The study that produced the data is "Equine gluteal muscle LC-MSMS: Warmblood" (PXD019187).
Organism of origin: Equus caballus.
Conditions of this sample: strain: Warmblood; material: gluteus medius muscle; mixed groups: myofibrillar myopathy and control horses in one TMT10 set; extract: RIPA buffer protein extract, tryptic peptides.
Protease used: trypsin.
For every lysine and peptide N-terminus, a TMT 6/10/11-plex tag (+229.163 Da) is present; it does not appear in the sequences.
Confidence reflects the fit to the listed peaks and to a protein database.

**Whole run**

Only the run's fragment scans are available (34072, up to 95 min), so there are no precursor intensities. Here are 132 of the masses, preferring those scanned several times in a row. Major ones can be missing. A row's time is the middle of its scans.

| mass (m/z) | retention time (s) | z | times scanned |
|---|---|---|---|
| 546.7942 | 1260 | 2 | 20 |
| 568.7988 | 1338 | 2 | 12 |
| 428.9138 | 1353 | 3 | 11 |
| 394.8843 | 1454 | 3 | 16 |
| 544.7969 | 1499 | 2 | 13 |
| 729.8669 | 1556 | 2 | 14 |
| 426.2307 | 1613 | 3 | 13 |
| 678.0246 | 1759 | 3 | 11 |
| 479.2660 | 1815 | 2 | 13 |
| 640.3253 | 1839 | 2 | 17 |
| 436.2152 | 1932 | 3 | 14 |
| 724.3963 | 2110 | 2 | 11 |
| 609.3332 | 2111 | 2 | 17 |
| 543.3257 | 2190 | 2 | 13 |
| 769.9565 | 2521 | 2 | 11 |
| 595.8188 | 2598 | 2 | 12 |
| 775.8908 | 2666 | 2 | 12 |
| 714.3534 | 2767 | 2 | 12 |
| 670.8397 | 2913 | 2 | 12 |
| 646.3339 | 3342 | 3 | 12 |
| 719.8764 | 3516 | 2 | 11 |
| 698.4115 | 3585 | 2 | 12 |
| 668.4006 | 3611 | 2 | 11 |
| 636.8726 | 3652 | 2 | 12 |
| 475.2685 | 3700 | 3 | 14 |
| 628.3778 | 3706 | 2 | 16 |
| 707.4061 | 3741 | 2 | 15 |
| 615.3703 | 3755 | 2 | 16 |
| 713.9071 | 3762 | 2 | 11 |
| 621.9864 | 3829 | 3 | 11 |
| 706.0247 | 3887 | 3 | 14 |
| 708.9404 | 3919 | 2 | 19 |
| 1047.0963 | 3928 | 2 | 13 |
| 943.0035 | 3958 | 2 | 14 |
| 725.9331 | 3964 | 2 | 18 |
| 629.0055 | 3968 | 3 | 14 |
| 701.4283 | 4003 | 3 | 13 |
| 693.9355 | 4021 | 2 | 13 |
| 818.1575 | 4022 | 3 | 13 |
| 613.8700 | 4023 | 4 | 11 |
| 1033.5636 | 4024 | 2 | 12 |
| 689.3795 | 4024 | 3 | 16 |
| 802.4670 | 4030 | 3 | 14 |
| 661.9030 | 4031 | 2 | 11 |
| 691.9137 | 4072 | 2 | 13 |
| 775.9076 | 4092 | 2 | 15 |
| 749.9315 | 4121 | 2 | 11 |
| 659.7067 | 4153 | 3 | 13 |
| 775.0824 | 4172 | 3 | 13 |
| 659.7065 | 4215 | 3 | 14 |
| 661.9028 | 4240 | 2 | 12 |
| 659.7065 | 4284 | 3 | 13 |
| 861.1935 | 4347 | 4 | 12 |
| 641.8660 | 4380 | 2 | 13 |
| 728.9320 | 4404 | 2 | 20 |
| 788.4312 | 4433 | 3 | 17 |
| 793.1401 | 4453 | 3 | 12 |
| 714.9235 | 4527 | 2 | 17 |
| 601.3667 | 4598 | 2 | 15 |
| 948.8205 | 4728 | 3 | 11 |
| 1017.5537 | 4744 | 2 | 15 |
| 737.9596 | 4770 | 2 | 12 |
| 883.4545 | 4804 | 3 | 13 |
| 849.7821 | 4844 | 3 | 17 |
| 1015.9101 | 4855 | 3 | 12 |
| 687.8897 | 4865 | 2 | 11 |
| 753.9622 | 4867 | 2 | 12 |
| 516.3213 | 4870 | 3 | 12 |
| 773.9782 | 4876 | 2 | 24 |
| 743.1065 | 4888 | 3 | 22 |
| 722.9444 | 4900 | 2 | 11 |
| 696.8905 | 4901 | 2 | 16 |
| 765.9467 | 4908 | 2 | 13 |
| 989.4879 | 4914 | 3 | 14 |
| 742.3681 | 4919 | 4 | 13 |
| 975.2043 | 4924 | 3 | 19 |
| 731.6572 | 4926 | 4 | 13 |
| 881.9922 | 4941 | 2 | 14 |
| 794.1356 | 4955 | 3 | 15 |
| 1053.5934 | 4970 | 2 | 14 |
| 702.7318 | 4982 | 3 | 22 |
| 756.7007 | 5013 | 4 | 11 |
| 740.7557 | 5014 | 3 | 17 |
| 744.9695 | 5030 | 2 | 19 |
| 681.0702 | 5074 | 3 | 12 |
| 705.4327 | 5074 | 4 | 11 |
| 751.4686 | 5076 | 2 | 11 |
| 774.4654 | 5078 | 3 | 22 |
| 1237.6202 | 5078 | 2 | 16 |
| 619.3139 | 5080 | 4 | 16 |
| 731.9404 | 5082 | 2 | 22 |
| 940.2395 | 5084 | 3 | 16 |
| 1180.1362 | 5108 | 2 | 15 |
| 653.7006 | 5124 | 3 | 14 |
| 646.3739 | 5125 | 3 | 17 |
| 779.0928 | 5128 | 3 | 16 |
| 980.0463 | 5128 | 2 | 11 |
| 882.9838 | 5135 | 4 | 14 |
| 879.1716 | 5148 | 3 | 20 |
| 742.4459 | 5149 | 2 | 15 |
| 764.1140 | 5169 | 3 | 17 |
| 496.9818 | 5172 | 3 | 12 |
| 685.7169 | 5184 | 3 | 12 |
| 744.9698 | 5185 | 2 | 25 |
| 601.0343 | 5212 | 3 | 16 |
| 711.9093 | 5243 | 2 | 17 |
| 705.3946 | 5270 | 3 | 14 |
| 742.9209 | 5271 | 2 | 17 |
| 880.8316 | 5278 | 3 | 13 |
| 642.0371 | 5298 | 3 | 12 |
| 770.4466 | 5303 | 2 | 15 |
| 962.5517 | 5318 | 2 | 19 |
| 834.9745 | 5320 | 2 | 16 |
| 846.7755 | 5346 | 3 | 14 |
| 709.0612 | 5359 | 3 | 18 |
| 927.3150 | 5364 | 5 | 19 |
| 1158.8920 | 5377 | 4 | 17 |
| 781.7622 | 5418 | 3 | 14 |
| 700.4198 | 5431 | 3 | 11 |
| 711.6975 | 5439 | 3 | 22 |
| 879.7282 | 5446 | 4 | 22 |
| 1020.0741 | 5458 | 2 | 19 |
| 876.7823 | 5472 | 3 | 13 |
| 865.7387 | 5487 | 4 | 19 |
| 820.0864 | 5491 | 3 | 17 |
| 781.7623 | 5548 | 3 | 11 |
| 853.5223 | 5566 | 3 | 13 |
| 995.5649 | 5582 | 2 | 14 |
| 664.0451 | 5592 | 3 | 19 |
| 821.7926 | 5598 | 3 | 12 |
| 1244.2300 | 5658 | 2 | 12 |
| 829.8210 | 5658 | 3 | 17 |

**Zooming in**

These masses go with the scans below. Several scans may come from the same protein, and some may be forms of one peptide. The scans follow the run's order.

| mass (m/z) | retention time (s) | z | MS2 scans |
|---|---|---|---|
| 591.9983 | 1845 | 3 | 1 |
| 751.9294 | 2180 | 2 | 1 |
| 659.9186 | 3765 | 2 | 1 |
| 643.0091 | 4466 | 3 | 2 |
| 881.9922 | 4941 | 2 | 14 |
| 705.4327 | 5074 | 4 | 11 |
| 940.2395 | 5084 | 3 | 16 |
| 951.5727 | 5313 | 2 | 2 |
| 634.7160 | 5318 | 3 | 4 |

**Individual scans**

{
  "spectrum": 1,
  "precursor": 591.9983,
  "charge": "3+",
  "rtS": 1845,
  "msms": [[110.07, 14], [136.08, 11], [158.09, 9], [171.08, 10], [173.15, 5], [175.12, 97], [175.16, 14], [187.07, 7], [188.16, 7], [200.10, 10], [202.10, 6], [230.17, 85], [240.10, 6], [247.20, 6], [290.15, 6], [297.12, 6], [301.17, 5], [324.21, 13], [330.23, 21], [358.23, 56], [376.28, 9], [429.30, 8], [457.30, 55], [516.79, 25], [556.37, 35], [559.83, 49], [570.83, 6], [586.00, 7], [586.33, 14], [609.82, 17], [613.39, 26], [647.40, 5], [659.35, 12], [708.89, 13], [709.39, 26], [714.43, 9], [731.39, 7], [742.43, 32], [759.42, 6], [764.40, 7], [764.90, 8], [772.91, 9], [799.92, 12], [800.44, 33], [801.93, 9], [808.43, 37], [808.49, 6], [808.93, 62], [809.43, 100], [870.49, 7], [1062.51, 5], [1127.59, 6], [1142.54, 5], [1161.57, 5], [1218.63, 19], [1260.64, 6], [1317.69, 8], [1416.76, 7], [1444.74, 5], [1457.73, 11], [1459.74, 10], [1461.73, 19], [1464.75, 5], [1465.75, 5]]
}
What each peak is:
| m/z | ion |
|---|---|
| 175.12 | y1 +R |
| 290.15 | y2 +D |
| 647.40 | y3 +K |
| 324.21 | y3 2+ |
| 516.79 | y6 2+ +QQE |
| 1218.63 | y8 +GE |
| 609.82 | y8 2+ |
| 1317.69 | y9 +V |
| 659.35 | y9 2+ |
| 1416.76 | y10 +V |
| 708.89 | y10 2+ |
| 358.23 | b1 +Q |
| 457.30 | b2 +V |
| 556.37 | b3 +V |
| 613.39 | b4 +G |
| 742.43 | b5 +E |
| 870.49 | b6 +Q |
| 1127.59 | b8 +QE |
| 800.44 | b10 2+ +KD |
| 158.09 | y1-NH3 |
| 759.42 | y4-NH3 |
| 330.23 | a1 |
| 429.30 | a2 |
| 714.43 | a5 |
| 586.00 | precursor-H2O 3+ |
| 586.33 | precursor-NH3 3+ |
| 187.07 | int. GE |
| 230.17 | tag ion |
Sequences that fit: {"QVVGEQQEKDR": "99%"}

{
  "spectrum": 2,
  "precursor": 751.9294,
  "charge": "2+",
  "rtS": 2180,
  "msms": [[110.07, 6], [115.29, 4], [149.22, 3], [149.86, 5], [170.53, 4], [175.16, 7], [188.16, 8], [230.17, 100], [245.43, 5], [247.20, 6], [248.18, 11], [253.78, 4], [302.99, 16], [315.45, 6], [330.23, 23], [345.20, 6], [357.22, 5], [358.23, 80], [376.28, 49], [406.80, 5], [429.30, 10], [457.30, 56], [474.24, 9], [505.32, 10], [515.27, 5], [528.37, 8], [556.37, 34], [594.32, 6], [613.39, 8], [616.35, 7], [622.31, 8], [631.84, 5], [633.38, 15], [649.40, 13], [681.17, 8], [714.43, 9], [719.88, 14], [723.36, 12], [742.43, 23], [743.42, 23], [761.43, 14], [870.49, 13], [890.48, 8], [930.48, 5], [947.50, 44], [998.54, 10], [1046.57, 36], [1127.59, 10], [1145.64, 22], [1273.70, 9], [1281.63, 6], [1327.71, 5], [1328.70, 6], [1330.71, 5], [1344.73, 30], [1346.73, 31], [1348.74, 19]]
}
Relative to scan 1, the neutral mass is about 271.13 Da lighter. Shared peaks include scan 1's b1, b2, b3, b4, b5, b6 and b8. Shifted by that mass: scan 1's y3 to 376.28 (y1 here), y8 to 947.50 (y6 here), y9 to 1046.57 (y7 here), y10 to 1145.64 (y8 here).
What each peak is:
| m/z | ion |
|---|---|
| 376.28 | y1 +K |
| 505.32 | y2 +E |
| 633.38 | y3 +Q |
| 761.43 | y4 +Q |
| 890.48 | y5 +E |
| 947.50 | y6 +G |
| 1046.57 | y7 +V |
| 1145.64 | y8 +V |
| 358.23 | b1 +Q |
| 457.30 | b2 +V |
| 556.37 | b3 +V |
| 613.39 | b4 +G |
| 742.43 | b5 +E |
| 870.49 | b6 +Q |
| 998.54 | b7 +Q |
| 1127.59 | b8 +E |
| 616.35 | y3-NH3 |
| 930.48 | y6-NH3 |
| 515.27 | y7-NH3 2+ |
| 330.23 | a1 |
| 429.30 | a2 |
| 528.37 | a3 |
| 714.43 | a5 |
| 743.42 | precursor-NH3 2+ |
| 230.17 | tag ion |
Sequences that fit: {"QVVGEQQEK": "99%"}

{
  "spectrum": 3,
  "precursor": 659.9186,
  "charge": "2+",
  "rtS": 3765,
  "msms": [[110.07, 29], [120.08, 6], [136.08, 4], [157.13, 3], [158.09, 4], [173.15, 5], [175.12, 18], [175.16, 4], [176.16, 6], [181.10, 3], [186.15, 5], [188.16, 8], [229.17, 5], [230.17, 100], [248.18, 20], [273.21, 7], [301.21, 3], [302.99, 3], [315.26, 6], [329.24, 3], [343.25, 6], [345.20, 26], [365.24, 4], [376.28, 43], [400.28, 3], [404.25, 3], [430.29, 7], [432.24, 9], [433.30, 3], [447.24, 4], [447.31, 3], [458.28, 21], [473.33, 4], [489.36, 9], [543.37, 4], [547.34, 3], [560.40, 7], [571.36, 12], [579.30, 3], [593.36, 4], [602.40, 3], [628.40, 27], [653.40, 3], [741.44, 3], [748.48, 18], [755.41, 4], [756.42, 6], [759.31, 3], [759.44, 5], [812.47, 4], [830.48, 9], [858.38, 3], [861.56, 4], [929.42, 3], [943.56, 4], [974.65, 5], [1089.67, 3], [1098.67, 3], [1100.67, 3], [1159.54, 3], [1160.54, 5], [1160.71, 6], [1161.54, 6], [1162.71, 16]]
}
What each peak is:
| m/z | ion |
|---|---|
| 376.28 | y1 +K |
| 489.36 | y2 +I |
| 560.40 | y3 +A |
| 748.48 | y5 +ST |
| 861.56 | y6 +I |
| 974.65 | y7 +L |
| 345.20 | b1 +D |
| 458.28 | b2 +L |
| 571.36 | b3 +I |
| 759.44 | b5 +ST |
| 830.48 | b6 +A |
| 943.56 | b7 +I |
| 741.44 | b5-H2O |
| 812.47 | b6-H2O |
| 430.29 | a2 |
| 543.37 | a3 |
| 230.17 | tag ion |
Sequences that fit: {"DLISTAIK": "99%"}

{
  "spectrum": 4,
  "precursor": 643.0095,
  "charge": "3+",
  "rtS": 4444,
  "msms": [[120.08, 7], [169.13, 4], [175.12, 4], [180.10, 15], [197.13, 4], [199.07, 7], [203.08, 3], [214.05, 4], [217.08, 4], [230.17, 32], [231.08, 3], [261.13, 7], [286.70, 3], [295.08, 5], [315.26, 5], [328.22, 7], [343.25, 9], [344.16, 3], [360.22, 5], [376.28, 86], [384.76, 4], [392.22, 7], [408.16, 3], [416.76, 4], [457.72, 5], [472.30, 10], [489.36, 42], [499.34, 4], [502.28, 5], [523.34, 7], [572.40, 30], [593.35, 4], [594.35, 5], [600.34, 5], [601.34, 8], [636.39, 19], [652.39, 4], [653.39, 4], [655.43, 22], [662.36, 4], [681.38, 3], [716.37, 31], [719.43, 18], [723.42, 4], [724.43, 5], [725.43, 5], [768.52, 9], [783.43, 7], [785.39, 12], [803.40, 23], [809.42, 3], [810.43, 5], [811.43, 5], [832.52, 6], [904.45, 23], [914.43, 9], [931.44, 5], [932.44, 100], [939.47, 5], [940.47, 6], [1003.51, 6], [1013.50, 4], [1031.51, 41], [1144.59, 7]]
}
What each peak is:
| m/z | ion |
|---|---|
| 376.28 | y1 +K |
| 489.36 | y2 +I |
| 636.39 | y3 +M(+15.99) |
| 783.43 | y4 +M(+15.99) |
| 392.22 | y4 2+ |
| 343.25 | b1 +I |
| 472.30 | b2 +E |
| 601.34 | b3 +E |
| 716.37 | b4 +D |
| 803.40 | b5 +S |
| 932.44 | b6 +E |
| 1031.51 | b7 +V |
| 1144.59 | b8 +L |
| 572.40 | y3-CH4SO |
| 719.43 | y4-CH4SO |
| 360.22 | y4-CH4SO 2+ |
| 832.52 | y5-CH4SO |
| 785.39 | b5-H2O |
| 914.43 | b6-H2O |
| 1013.50 | b7-H2O |
| 315.26 | a1 |
| 904.45 | a6 |
| 1003.51 | a7 |
| 199.07 | int. SE-H2O |
| 217.08 | int. SE |
| 261.13 | int. LM(+15.99) |
| 295.08 | int. M(+15.99)M(+15.99) |
| 408.16 | int. LM(+15.99)M(+15.99) |
| 230.17 | tag ion |
Sequences that fit: {"IEEDSEVLM(+15.99)M(+15.99)IK": "99%"}

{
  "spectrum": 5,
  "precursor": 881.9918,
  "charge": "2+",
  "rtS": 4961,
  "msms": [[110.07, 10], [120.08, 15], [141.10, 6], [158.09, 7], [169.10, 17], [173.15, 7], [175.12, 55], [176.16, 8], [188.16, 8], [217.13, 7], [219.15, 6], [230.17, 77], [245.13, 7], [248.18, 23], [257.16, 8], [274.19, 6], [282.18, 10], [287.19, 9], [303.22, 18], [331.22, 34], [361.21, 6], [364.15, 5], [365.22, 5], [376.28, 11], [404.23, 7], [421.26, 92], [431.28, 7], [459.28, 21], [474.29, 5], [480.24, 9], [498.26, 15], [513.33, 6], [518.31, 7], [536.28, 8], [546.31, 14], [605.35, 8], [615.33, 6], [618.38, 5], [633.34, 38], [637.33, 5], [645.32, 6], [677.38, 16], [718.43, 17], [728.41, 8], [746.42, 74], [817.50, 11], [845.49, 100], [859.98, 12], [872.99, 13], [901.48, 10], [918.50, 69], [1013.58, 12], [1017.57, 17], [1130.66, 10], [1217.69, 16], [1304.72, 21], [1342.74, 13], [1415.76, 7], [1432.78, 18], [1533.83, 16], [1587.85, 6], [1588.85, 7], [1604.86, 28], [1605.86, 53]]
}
What each peak is:
| m/z | ion |
|---|---|
| 175.12 | y1 +R |
| 274.19 | y2 +V |
| 421.26 | y3 +F |
| 536.28 | y4 +D |
| 637.33 | y5 +T |
| 918.50 | y8 +PAL |
| 1017.57 | y9 +V |
| 1130.66 | y10 +L |
| 1217.69 | y11 +S |
| 1304.72 | y12 +S |
| 1432.78 | y13 +Q |
| 331.22 | b1 +T |
| 459.28 | b2 +Q |
| 546.31 | b3 +S |
| 633.34 | b4 +S |
| 746.42 | b5 +L |
| 845.49 | b6 +V |
| 1013.58 | b8 +PA |
| 1342.74 | b11 +LTD |
| 158.09 | y1-NH3 |
| 257.16 | y2-NH3 |
| 404.23 | y3-NH3 |
| 901.48 | y8-NH3 |
| 1415.76 | y13-NH3 |
| 615.33 | b4-H2O |
| 728.41 | b5-H2O |
| 303.22 | a1 |
| 431.28 | a2 |
| 518.31 | a3 |
| 605.35 | a4 |
| 718.43 | a5 |
| 817.50 | a6 |
| 872.99 | precursor-H2O 2+ |
| 141.10 | int. PA-CO |
| 169.10 | int. PA |
| 282.18 | int. PAL |
| 364.15 | int. TDF |
| 498.26 | int. PALTD |
| 645.32 | int. PALTDF |
| 120.08 | Imm-F |
| 230.17 | tag ion |
Sequences that fit: {"TQSSLVPALTDFVR": "99%"}

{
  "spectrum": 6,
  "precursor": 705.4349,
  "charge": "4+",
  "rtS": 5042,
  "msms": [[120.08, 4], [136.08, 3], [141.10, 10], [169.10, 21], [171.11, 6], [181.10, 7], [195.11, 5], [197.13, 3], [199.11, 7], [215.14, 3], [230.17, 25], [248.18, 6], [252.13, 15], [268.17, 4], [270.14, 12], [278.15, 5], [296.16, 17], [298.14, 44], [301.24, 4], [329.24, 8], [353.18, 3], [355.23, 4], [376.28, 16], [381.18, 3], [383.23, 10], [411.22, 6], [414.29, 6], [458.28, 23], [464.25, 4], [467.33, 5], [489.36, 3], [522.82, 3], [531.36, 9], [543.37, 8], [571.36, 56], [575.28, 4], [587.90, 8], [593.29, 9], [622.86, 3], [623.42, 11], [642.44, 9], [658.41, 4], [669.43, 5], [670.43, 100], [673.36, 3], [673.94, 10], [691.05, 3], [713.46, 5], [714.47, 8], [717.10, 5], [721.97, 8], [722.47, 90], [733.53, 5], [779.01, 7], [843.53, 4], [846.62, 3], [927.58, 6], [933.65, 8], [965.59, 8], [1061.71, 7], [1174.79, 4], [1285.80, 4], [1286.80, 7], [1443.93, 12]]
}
What each peak is:
| m/z | ion |
|---|---|
| 376.28 | y1 +K |
| 733.53 | y2 +K |
| 846.62 | y3 +L |
| 933.65 | y4 +S |
| 467.33 | y4 2+ |
| 1061.71 | y5 +Q |
| 531.36 | y5 2+ |
| 1174.79 | y6 +I |
| 587.90 | y6 2+ |
| 623.42 | y7 2+ +A |
| 673.94 | y8 2+ +T |
| 1443.93 | y9 +P |
| 722.47 | y9 2+ |
| 779.01 | y10 2+ +I |
| 843.53 | y11 2+ +E |
| 927.58 | y13 2+ +PA |
| 717.10 | y16 3+ +PPT |
| 329.24 | b1 +V |
| 458.28 | b2 +E |
| 571.36 | b3 +L |
| 670.43 | b4 +V |
| 965.59 | b7 +PPT |
| 713.46 | y9-H2O 2+ |
| 301.24 | a1 |
| 543.37 | a3 |
| 642.44 | a4 |
| 141.10 | int. PA-CO |
| 169.10 | int. PA |
| 171.11 | int. PT-CO |
| 181.10 | int. PT-H2O |
| 195.11 | int. PP |
| 197.13 | int. VP |
| 199.11 | int. PT |
| 252.13 | int. TPA-H2O |
| 270.14 | int. TPA |
| 278.15 | int. PPT-H2O |
| 296.16 | int. PPT |
| 298.14 | int. PAE |
| 383.23 | int. IPTA |
| 411.22 | int. PAEI |
| 464.25 | int. PPTPA |
| 593.29 | int. PPTPAE |
| 230.17 | tag ion |
Sequences that fit: {"VELVPPTPAEIPTAIQSLKK": "99%"}

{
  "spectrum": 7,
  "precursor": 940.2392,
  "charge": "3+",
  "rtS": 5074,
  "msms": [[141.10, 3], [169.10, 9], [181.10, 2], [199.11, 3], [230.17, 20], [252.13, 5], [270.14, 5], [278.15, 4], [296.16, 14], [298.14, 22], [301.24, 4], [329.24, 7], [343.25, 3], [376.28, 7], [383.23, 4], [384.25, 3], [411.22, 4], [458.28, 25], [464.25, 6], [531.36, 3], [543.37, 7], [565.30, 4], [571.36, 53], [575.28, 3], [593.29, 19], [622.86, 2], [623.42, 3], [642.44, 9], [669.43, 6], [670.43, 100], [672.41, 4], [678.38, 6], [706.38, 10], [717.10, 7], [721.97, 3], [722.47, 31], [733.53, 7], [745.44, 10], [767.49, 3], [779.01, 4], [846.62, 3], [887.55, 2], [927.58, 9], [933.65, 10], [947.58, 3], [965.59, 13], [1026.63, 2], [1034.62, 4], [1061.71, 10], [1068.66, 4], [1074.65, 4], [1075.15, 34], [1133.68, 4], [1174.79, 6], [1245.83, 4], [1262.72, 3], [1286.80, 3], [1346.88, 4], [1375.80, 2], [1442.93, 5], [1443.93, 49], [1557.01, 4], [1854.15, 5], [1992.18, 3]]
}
Same neutral mass as scan 6, in a different charge state. Recurring here: scan 6's y5, y5 2+, y6, y7 2+, y9, y9 2+, y10 2+ and y13 2+.
What each peak is:
| m/z | ion |
|---|---|
| 376.28 | y1 +K |
| 733.53 | y2 +K |
| 846.62 | y3 +L |
| 933.65 | y4 +S |
| 1061.71 | y5 +Q |
| 531.36 | y5 2+ |
| 1174.79 | y6 +I |
| 1245.83 | y7 +A |
| 623.42 | y7 2+ |
| 1346.88 | y8 +T |
| 1443.93 | y9 +P |
| 722.47 | y9 2+ |
| 1557.01 | y10 +I |
| 779.01 | y10 2+ |
| 1854.15 | y13 +PAE |
| 927.58 | y13 2+ |
| 1026.63 | y15 2+ +PT |
| 1075.15 | y16 2+ +P |
| 329.24 | b1 +V |
| 458.28 | b2 +E |
| 571.36 | b3 +L |
| 670.43 | b4 +V |
| 767.49 | b5 +P |
| 965.59 | b7 +PT |
| 1133.68 | b9 +PA |
| 1262.72 | b10 +E |
| 1375.80 | b11 +I |
| 947.58 | b7-H2O |
| 301.24 | a1 |
| 543.37 | a3 |
| 642.44 | a4 |
| 141.10 | int. PA-CO |
| 169.10 | int. PA |
| 181.10 | int. PT-H2O |
| 199.11 | int. PT |
| 252.13 | int. TPA-H2O |
| 270.14 | int. TPA |
| 278.15 | int. PPT-H2O |
| 296.16 | int. PPT |
| 298.14 | int. PAE |
| 383.23 | int. IPTA |
| 411.22 | int. PAEI |
| 464.25 | int. PPTPA |
| 593.29 | int. PPTPAE |
| 230.17 | tag ion |
Sequences that fit: {"VELVPPTPAEIPTAIQSLKK": "99%"}

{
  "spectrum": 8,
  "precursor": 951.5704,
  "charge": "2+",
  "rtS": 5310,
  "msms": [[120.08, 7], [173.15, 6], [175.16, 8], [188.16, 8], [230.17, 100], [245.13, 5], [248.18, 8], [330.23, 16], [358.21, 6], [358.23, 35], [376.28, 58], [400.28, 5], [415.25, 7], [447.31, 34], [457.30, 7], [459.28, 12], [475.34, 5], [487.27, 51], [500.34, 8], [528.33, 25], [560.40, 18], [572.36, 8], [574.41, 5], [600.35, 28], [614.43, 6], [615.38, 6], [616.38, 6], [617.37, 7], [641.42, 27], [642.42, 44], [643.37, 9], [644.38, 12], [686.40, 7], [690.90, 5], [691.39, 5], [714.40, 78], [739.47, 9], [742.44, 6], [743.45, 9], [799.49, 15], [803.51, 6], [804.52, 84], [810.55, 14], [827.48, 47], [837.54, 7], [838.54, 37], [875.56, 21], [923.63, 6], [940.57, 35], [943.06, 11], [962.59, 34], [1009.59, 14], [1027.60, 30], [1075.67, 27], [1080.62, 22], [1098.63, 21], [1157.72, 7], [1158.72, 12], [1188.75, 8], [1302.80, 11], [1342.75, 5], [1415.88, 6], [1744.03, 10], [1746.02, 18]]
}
What each peak is:
| m/z | ion |
|---|---|
| 376.28 | y1 +K |
| 447.31 | y2 +A |
| 560.40 | y3 +L |
| 804.52 | y5 +PF |
| 875.56 | y6 +A |
| 962.59 | y7 +S |
| 1075.67 | y8 +L |
| 1188.75 | y9 +I |
| 1302.80 | y10 +N |
| 1415.88 | y11 +L |
| 358.23 | b1 +Q |
| 487.27 | b2 +E |
| 600.35 | b3 +L |
| 714.40 | b4 +N |
| 827.48 | b5 +I |
| 940.57 | b6 +L |
| 1027.60 | b7 +S |
| 1098.63 | b8 +A |
| 1342.75 | b10 +PF |
| 1009.59 | b7-H2O |
| 1080.62 | b8-H2O |
| 330.23 | a1 |
| 459.28 | a2 |
| 572.36 | a3 |
| 686.40 | a4 |
| 799.49 | a5 |
| 943.06 | precursor-NH3 2+ |
| 245.13 | int. PF |
| 358.21 | int. PFL |
| 120.08 | Imm-F |
| 230.17 | tag ion |
Sequences that fit: {"QELNILSAPFLAK": "99%"}

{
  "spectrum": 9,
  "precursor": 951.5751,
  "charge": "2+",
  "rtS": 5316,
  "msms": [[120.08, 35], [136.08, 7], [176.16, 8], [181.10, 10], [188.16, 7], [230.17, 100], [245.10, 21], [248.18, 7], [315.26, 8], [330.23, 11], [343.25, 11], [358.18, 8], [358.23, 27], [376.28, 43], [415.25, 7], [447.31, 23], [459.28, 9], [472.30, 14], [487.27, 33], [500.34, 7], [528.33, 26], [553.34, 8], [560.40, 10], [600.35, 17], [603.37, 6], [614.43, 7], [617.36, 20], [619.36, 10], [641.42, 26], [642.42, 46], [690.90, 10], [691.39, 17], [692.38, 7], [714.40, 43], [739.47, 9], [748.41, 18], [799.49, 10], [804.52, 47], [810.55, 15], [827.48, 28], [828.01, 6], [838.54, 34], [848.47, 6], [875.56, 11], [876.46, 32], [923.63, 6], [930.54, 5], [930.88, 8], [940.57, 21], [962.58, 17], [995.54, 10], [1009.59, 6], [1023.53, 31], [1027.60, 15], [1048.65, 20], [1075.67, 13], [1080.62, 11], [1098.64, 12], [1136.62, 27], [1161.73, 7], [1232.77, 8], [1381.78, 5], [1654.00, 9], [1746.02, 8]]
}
The same precursor as scan 8 and at about the same time. The peaks in common include scan 8's b8, y1, y2, y3, y5, y6, y7 and y8.
What each peak is:
| m/z | ion |
|---|---|
| 376.28 | y1 +K |
| 447.31 | y2 +A |
| 560.40 | y3 +L |
| 804.52 | y5 +PF |
| 875.56 | y6 +A |
| 962.58 | y7 +S |
| 1075.67 | y8 +L |
| 358.23 | b1 +Q |
| 487.27 | b2 +E |
| 600.35 | b3 +L |
| 714.40 | b4 +N |
| 827.48 | b5 +I |
| 940.57 | b6 +L |
| 1027.60 | b7 +S |
| 1098.64 | b8 +A |
| 1009.59 | b7-H2O |
| 1080.62 | b8-H2O |
| 330.23 | a1 |
| 459.28 | a2 |
| 799.49 | a5 |
| 120.08 | Imm-F |
| 230.17 | tag ion |
Sequences that fit: {"QELNILSAPFLAK": "99%"}

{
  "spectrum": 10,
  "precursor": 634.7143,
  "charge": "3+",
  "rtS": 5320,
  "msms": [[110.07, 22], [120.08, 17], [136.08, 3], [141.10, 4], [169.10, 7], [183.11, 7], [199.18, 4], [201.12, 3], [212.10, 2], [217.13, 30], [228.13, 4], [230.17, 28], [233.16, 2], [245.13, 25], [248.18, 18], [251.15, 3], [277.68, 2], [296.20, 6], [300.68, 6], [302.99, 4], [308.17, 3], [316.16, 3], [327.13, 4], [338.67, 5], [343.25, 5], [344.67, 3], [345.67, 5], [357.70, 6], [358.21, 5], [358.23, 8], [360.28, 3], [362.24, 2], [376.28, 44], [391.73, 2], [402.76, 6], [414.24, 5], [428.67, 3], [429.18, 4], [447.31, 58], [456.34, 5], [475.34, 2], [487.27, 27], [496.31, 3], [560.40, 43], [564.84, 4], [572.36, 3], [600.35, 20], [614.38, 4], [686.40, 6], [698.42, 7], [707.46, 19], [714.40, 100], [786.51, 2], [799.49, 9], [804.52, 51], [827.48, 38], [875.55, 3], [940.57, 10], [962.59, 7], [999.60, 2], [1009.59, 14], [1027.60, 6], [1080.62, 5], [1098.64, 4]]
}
Same neutral mass as scan 8, at another charge and at about the same time. Recurring here: scan 8's b7, b8, y1, y2, y3, y5, y6 and y7.
What each peak is:
| m/z | ion |
|---|---|
| 376.28 | y1 +K |
| 447.31 | y2 +A |
| 560.40 | y3 +L |
| 707.46 | y4 +F |
| 804.52 | y5 +P |
| 402.76 | y5 2+ |
| 875.55 | y6 +A |
| 962.59 | y7 +S |
| 358.23 | b1 +Q |
| 487.27 | b2 +E |
| 600.35 | b3 +L |
| 714.40 | b4 +N |
| 827.48 | b5 +I |
| 940.57 | b6 +L |
| 1027.60 | b7 +S |
| 1098.64 | b8 +A |
| 1009.59 | b7-H2O |
| 1080.62 | b8-H2O |
| 572.36 | a3 |
| 686.40 | a4 |
| 799.49 | a5 |
| 999.60 | a7 |
| 141.10 | int. AP-CO |
| 169.10 | int. AP |
| 183.11 | int. LS-H2O |
| 201.12 | int. LS |
| 217.13 | int. PF-CO |
| 228.13 | int. LN |
| 245.13 | int. PF |
| 316.16 | int. APF |
| 358.21 | int. PFL |
| 120.08 | Imm-F |
| 230.17 | tag ion |
Sequences that fit: {"QELNILSAPFLAK": "99%"}

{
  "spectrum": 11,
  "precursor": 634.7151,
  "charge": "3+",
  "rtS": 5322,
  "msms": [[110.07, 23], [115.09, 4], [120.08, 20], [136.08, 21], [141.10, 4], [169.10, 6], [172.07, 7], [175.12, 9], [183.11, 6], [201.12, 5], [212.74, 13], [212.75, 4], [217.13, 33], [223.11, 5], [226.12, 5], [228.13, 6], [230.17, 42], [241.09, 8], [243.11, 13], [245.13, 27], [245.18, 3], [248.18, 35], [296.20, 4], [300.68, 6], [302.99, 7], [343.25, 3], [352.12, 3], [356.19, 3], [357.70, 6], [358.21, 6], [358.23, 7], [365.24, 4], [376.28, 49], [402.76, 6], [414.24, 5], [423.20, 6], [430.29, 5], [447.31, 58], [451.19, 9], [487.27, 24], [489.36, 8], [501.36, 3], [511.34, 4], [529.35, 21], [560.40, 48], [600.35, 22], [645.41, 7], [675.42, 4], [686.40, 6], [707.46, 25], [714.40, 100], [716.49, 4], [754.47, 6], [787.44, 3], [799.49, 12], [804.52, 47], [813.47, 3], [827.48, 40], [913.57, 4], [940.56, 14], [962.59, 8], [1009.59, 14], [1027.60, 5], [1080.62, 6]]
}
Same precursor as scan 10 and at about the same time. Shared peaks include scan 10's b7, y1, y2, y3, y4, y5, y5 2+ and y7.
What each peak is:
| m/z | ion |
|---|---|
| 376.28 | y1 +K |
| 447.31 | y2 +A |
| 560.40 | y3 +L |
| 707.46 | y4 +F |
| 804.52 | y5 +P |
| 402.76 | y5 2+ |
| 962.59 | y7 +SA |
| 358.23 | b1 +Q |
| 487.27 | b2 +E |
| 600.35 | b3 +L |
| 714.40 | b4 +N |
| 827.48 | b5 +I |
| 940.56 | b6 +L |
| 1027.60 | b7 +S |
| 430.29 | y2-NH3 |
| 1009.59 | b7-H2O |
| 1080.62 | b8-H2O |
| 686.40 | a4 |
| 799.49 | a5 |
| 141.10 | int. AP-CO |
| 169.10 | int. AP |
| 183.11 | int. LS-H2O |
| 201.12 | int. LS |
| 217.13 | int. PF-CO |
| 228.13 | int. LN |
| 245.13 | int. PF |
| 358.21 | int. PFL |
| 120.08 | Imm-F |
| 230.17 | tag ion |
Sequences that fit: {"QELNILSAPFLAK": "99%"}

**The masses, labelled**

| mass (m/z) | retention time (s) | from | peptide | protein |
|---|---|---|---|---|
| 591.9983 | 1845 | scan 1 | QVVGEQQEKDR | AHSP |
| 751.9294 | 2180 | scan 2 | QVVGEQQEK | AHSP |
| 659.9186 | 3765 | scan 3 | DLISTAIK | AHSP |
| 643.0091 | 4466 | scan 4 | IEEDSEVLM(+15.99)M(+15.99)IK | Protein CutA (A0A9L0RZQ3) |
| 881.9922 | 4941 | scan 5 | TQSSLVPALTDFVR | Protein CutA (A0A9L0RZQ3) |
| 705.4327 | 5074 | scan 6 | VELVPPTPAEIPTAIQSLKK | ATP synthase subunit (F7BYD1) |
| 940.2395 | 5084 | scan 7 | VELVPPTPAEIPTAIQSLKK | ATP synthase subunit (F7BYD1) |
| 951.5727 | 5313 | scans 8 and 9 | QELNILSAPFLAK | AHSP |
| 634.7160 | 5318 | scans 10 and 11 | QELNILSAPFLAK | AHSP |

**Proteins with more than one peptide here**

- Scans 1, 2, 3, 8, 9, 10 and 11: 4 peptides of Alpha-hemoglobin-stabilizing protein (AHSP, F6RTV5). These scans cover residues 9-16, 55-65 and 72-84 of its 102 residues.
- Scans 4 and 5: 2 peptides of Protein CutA (A0A9L0RZQ3). These scans cover residues 343-368 of its 408 residues.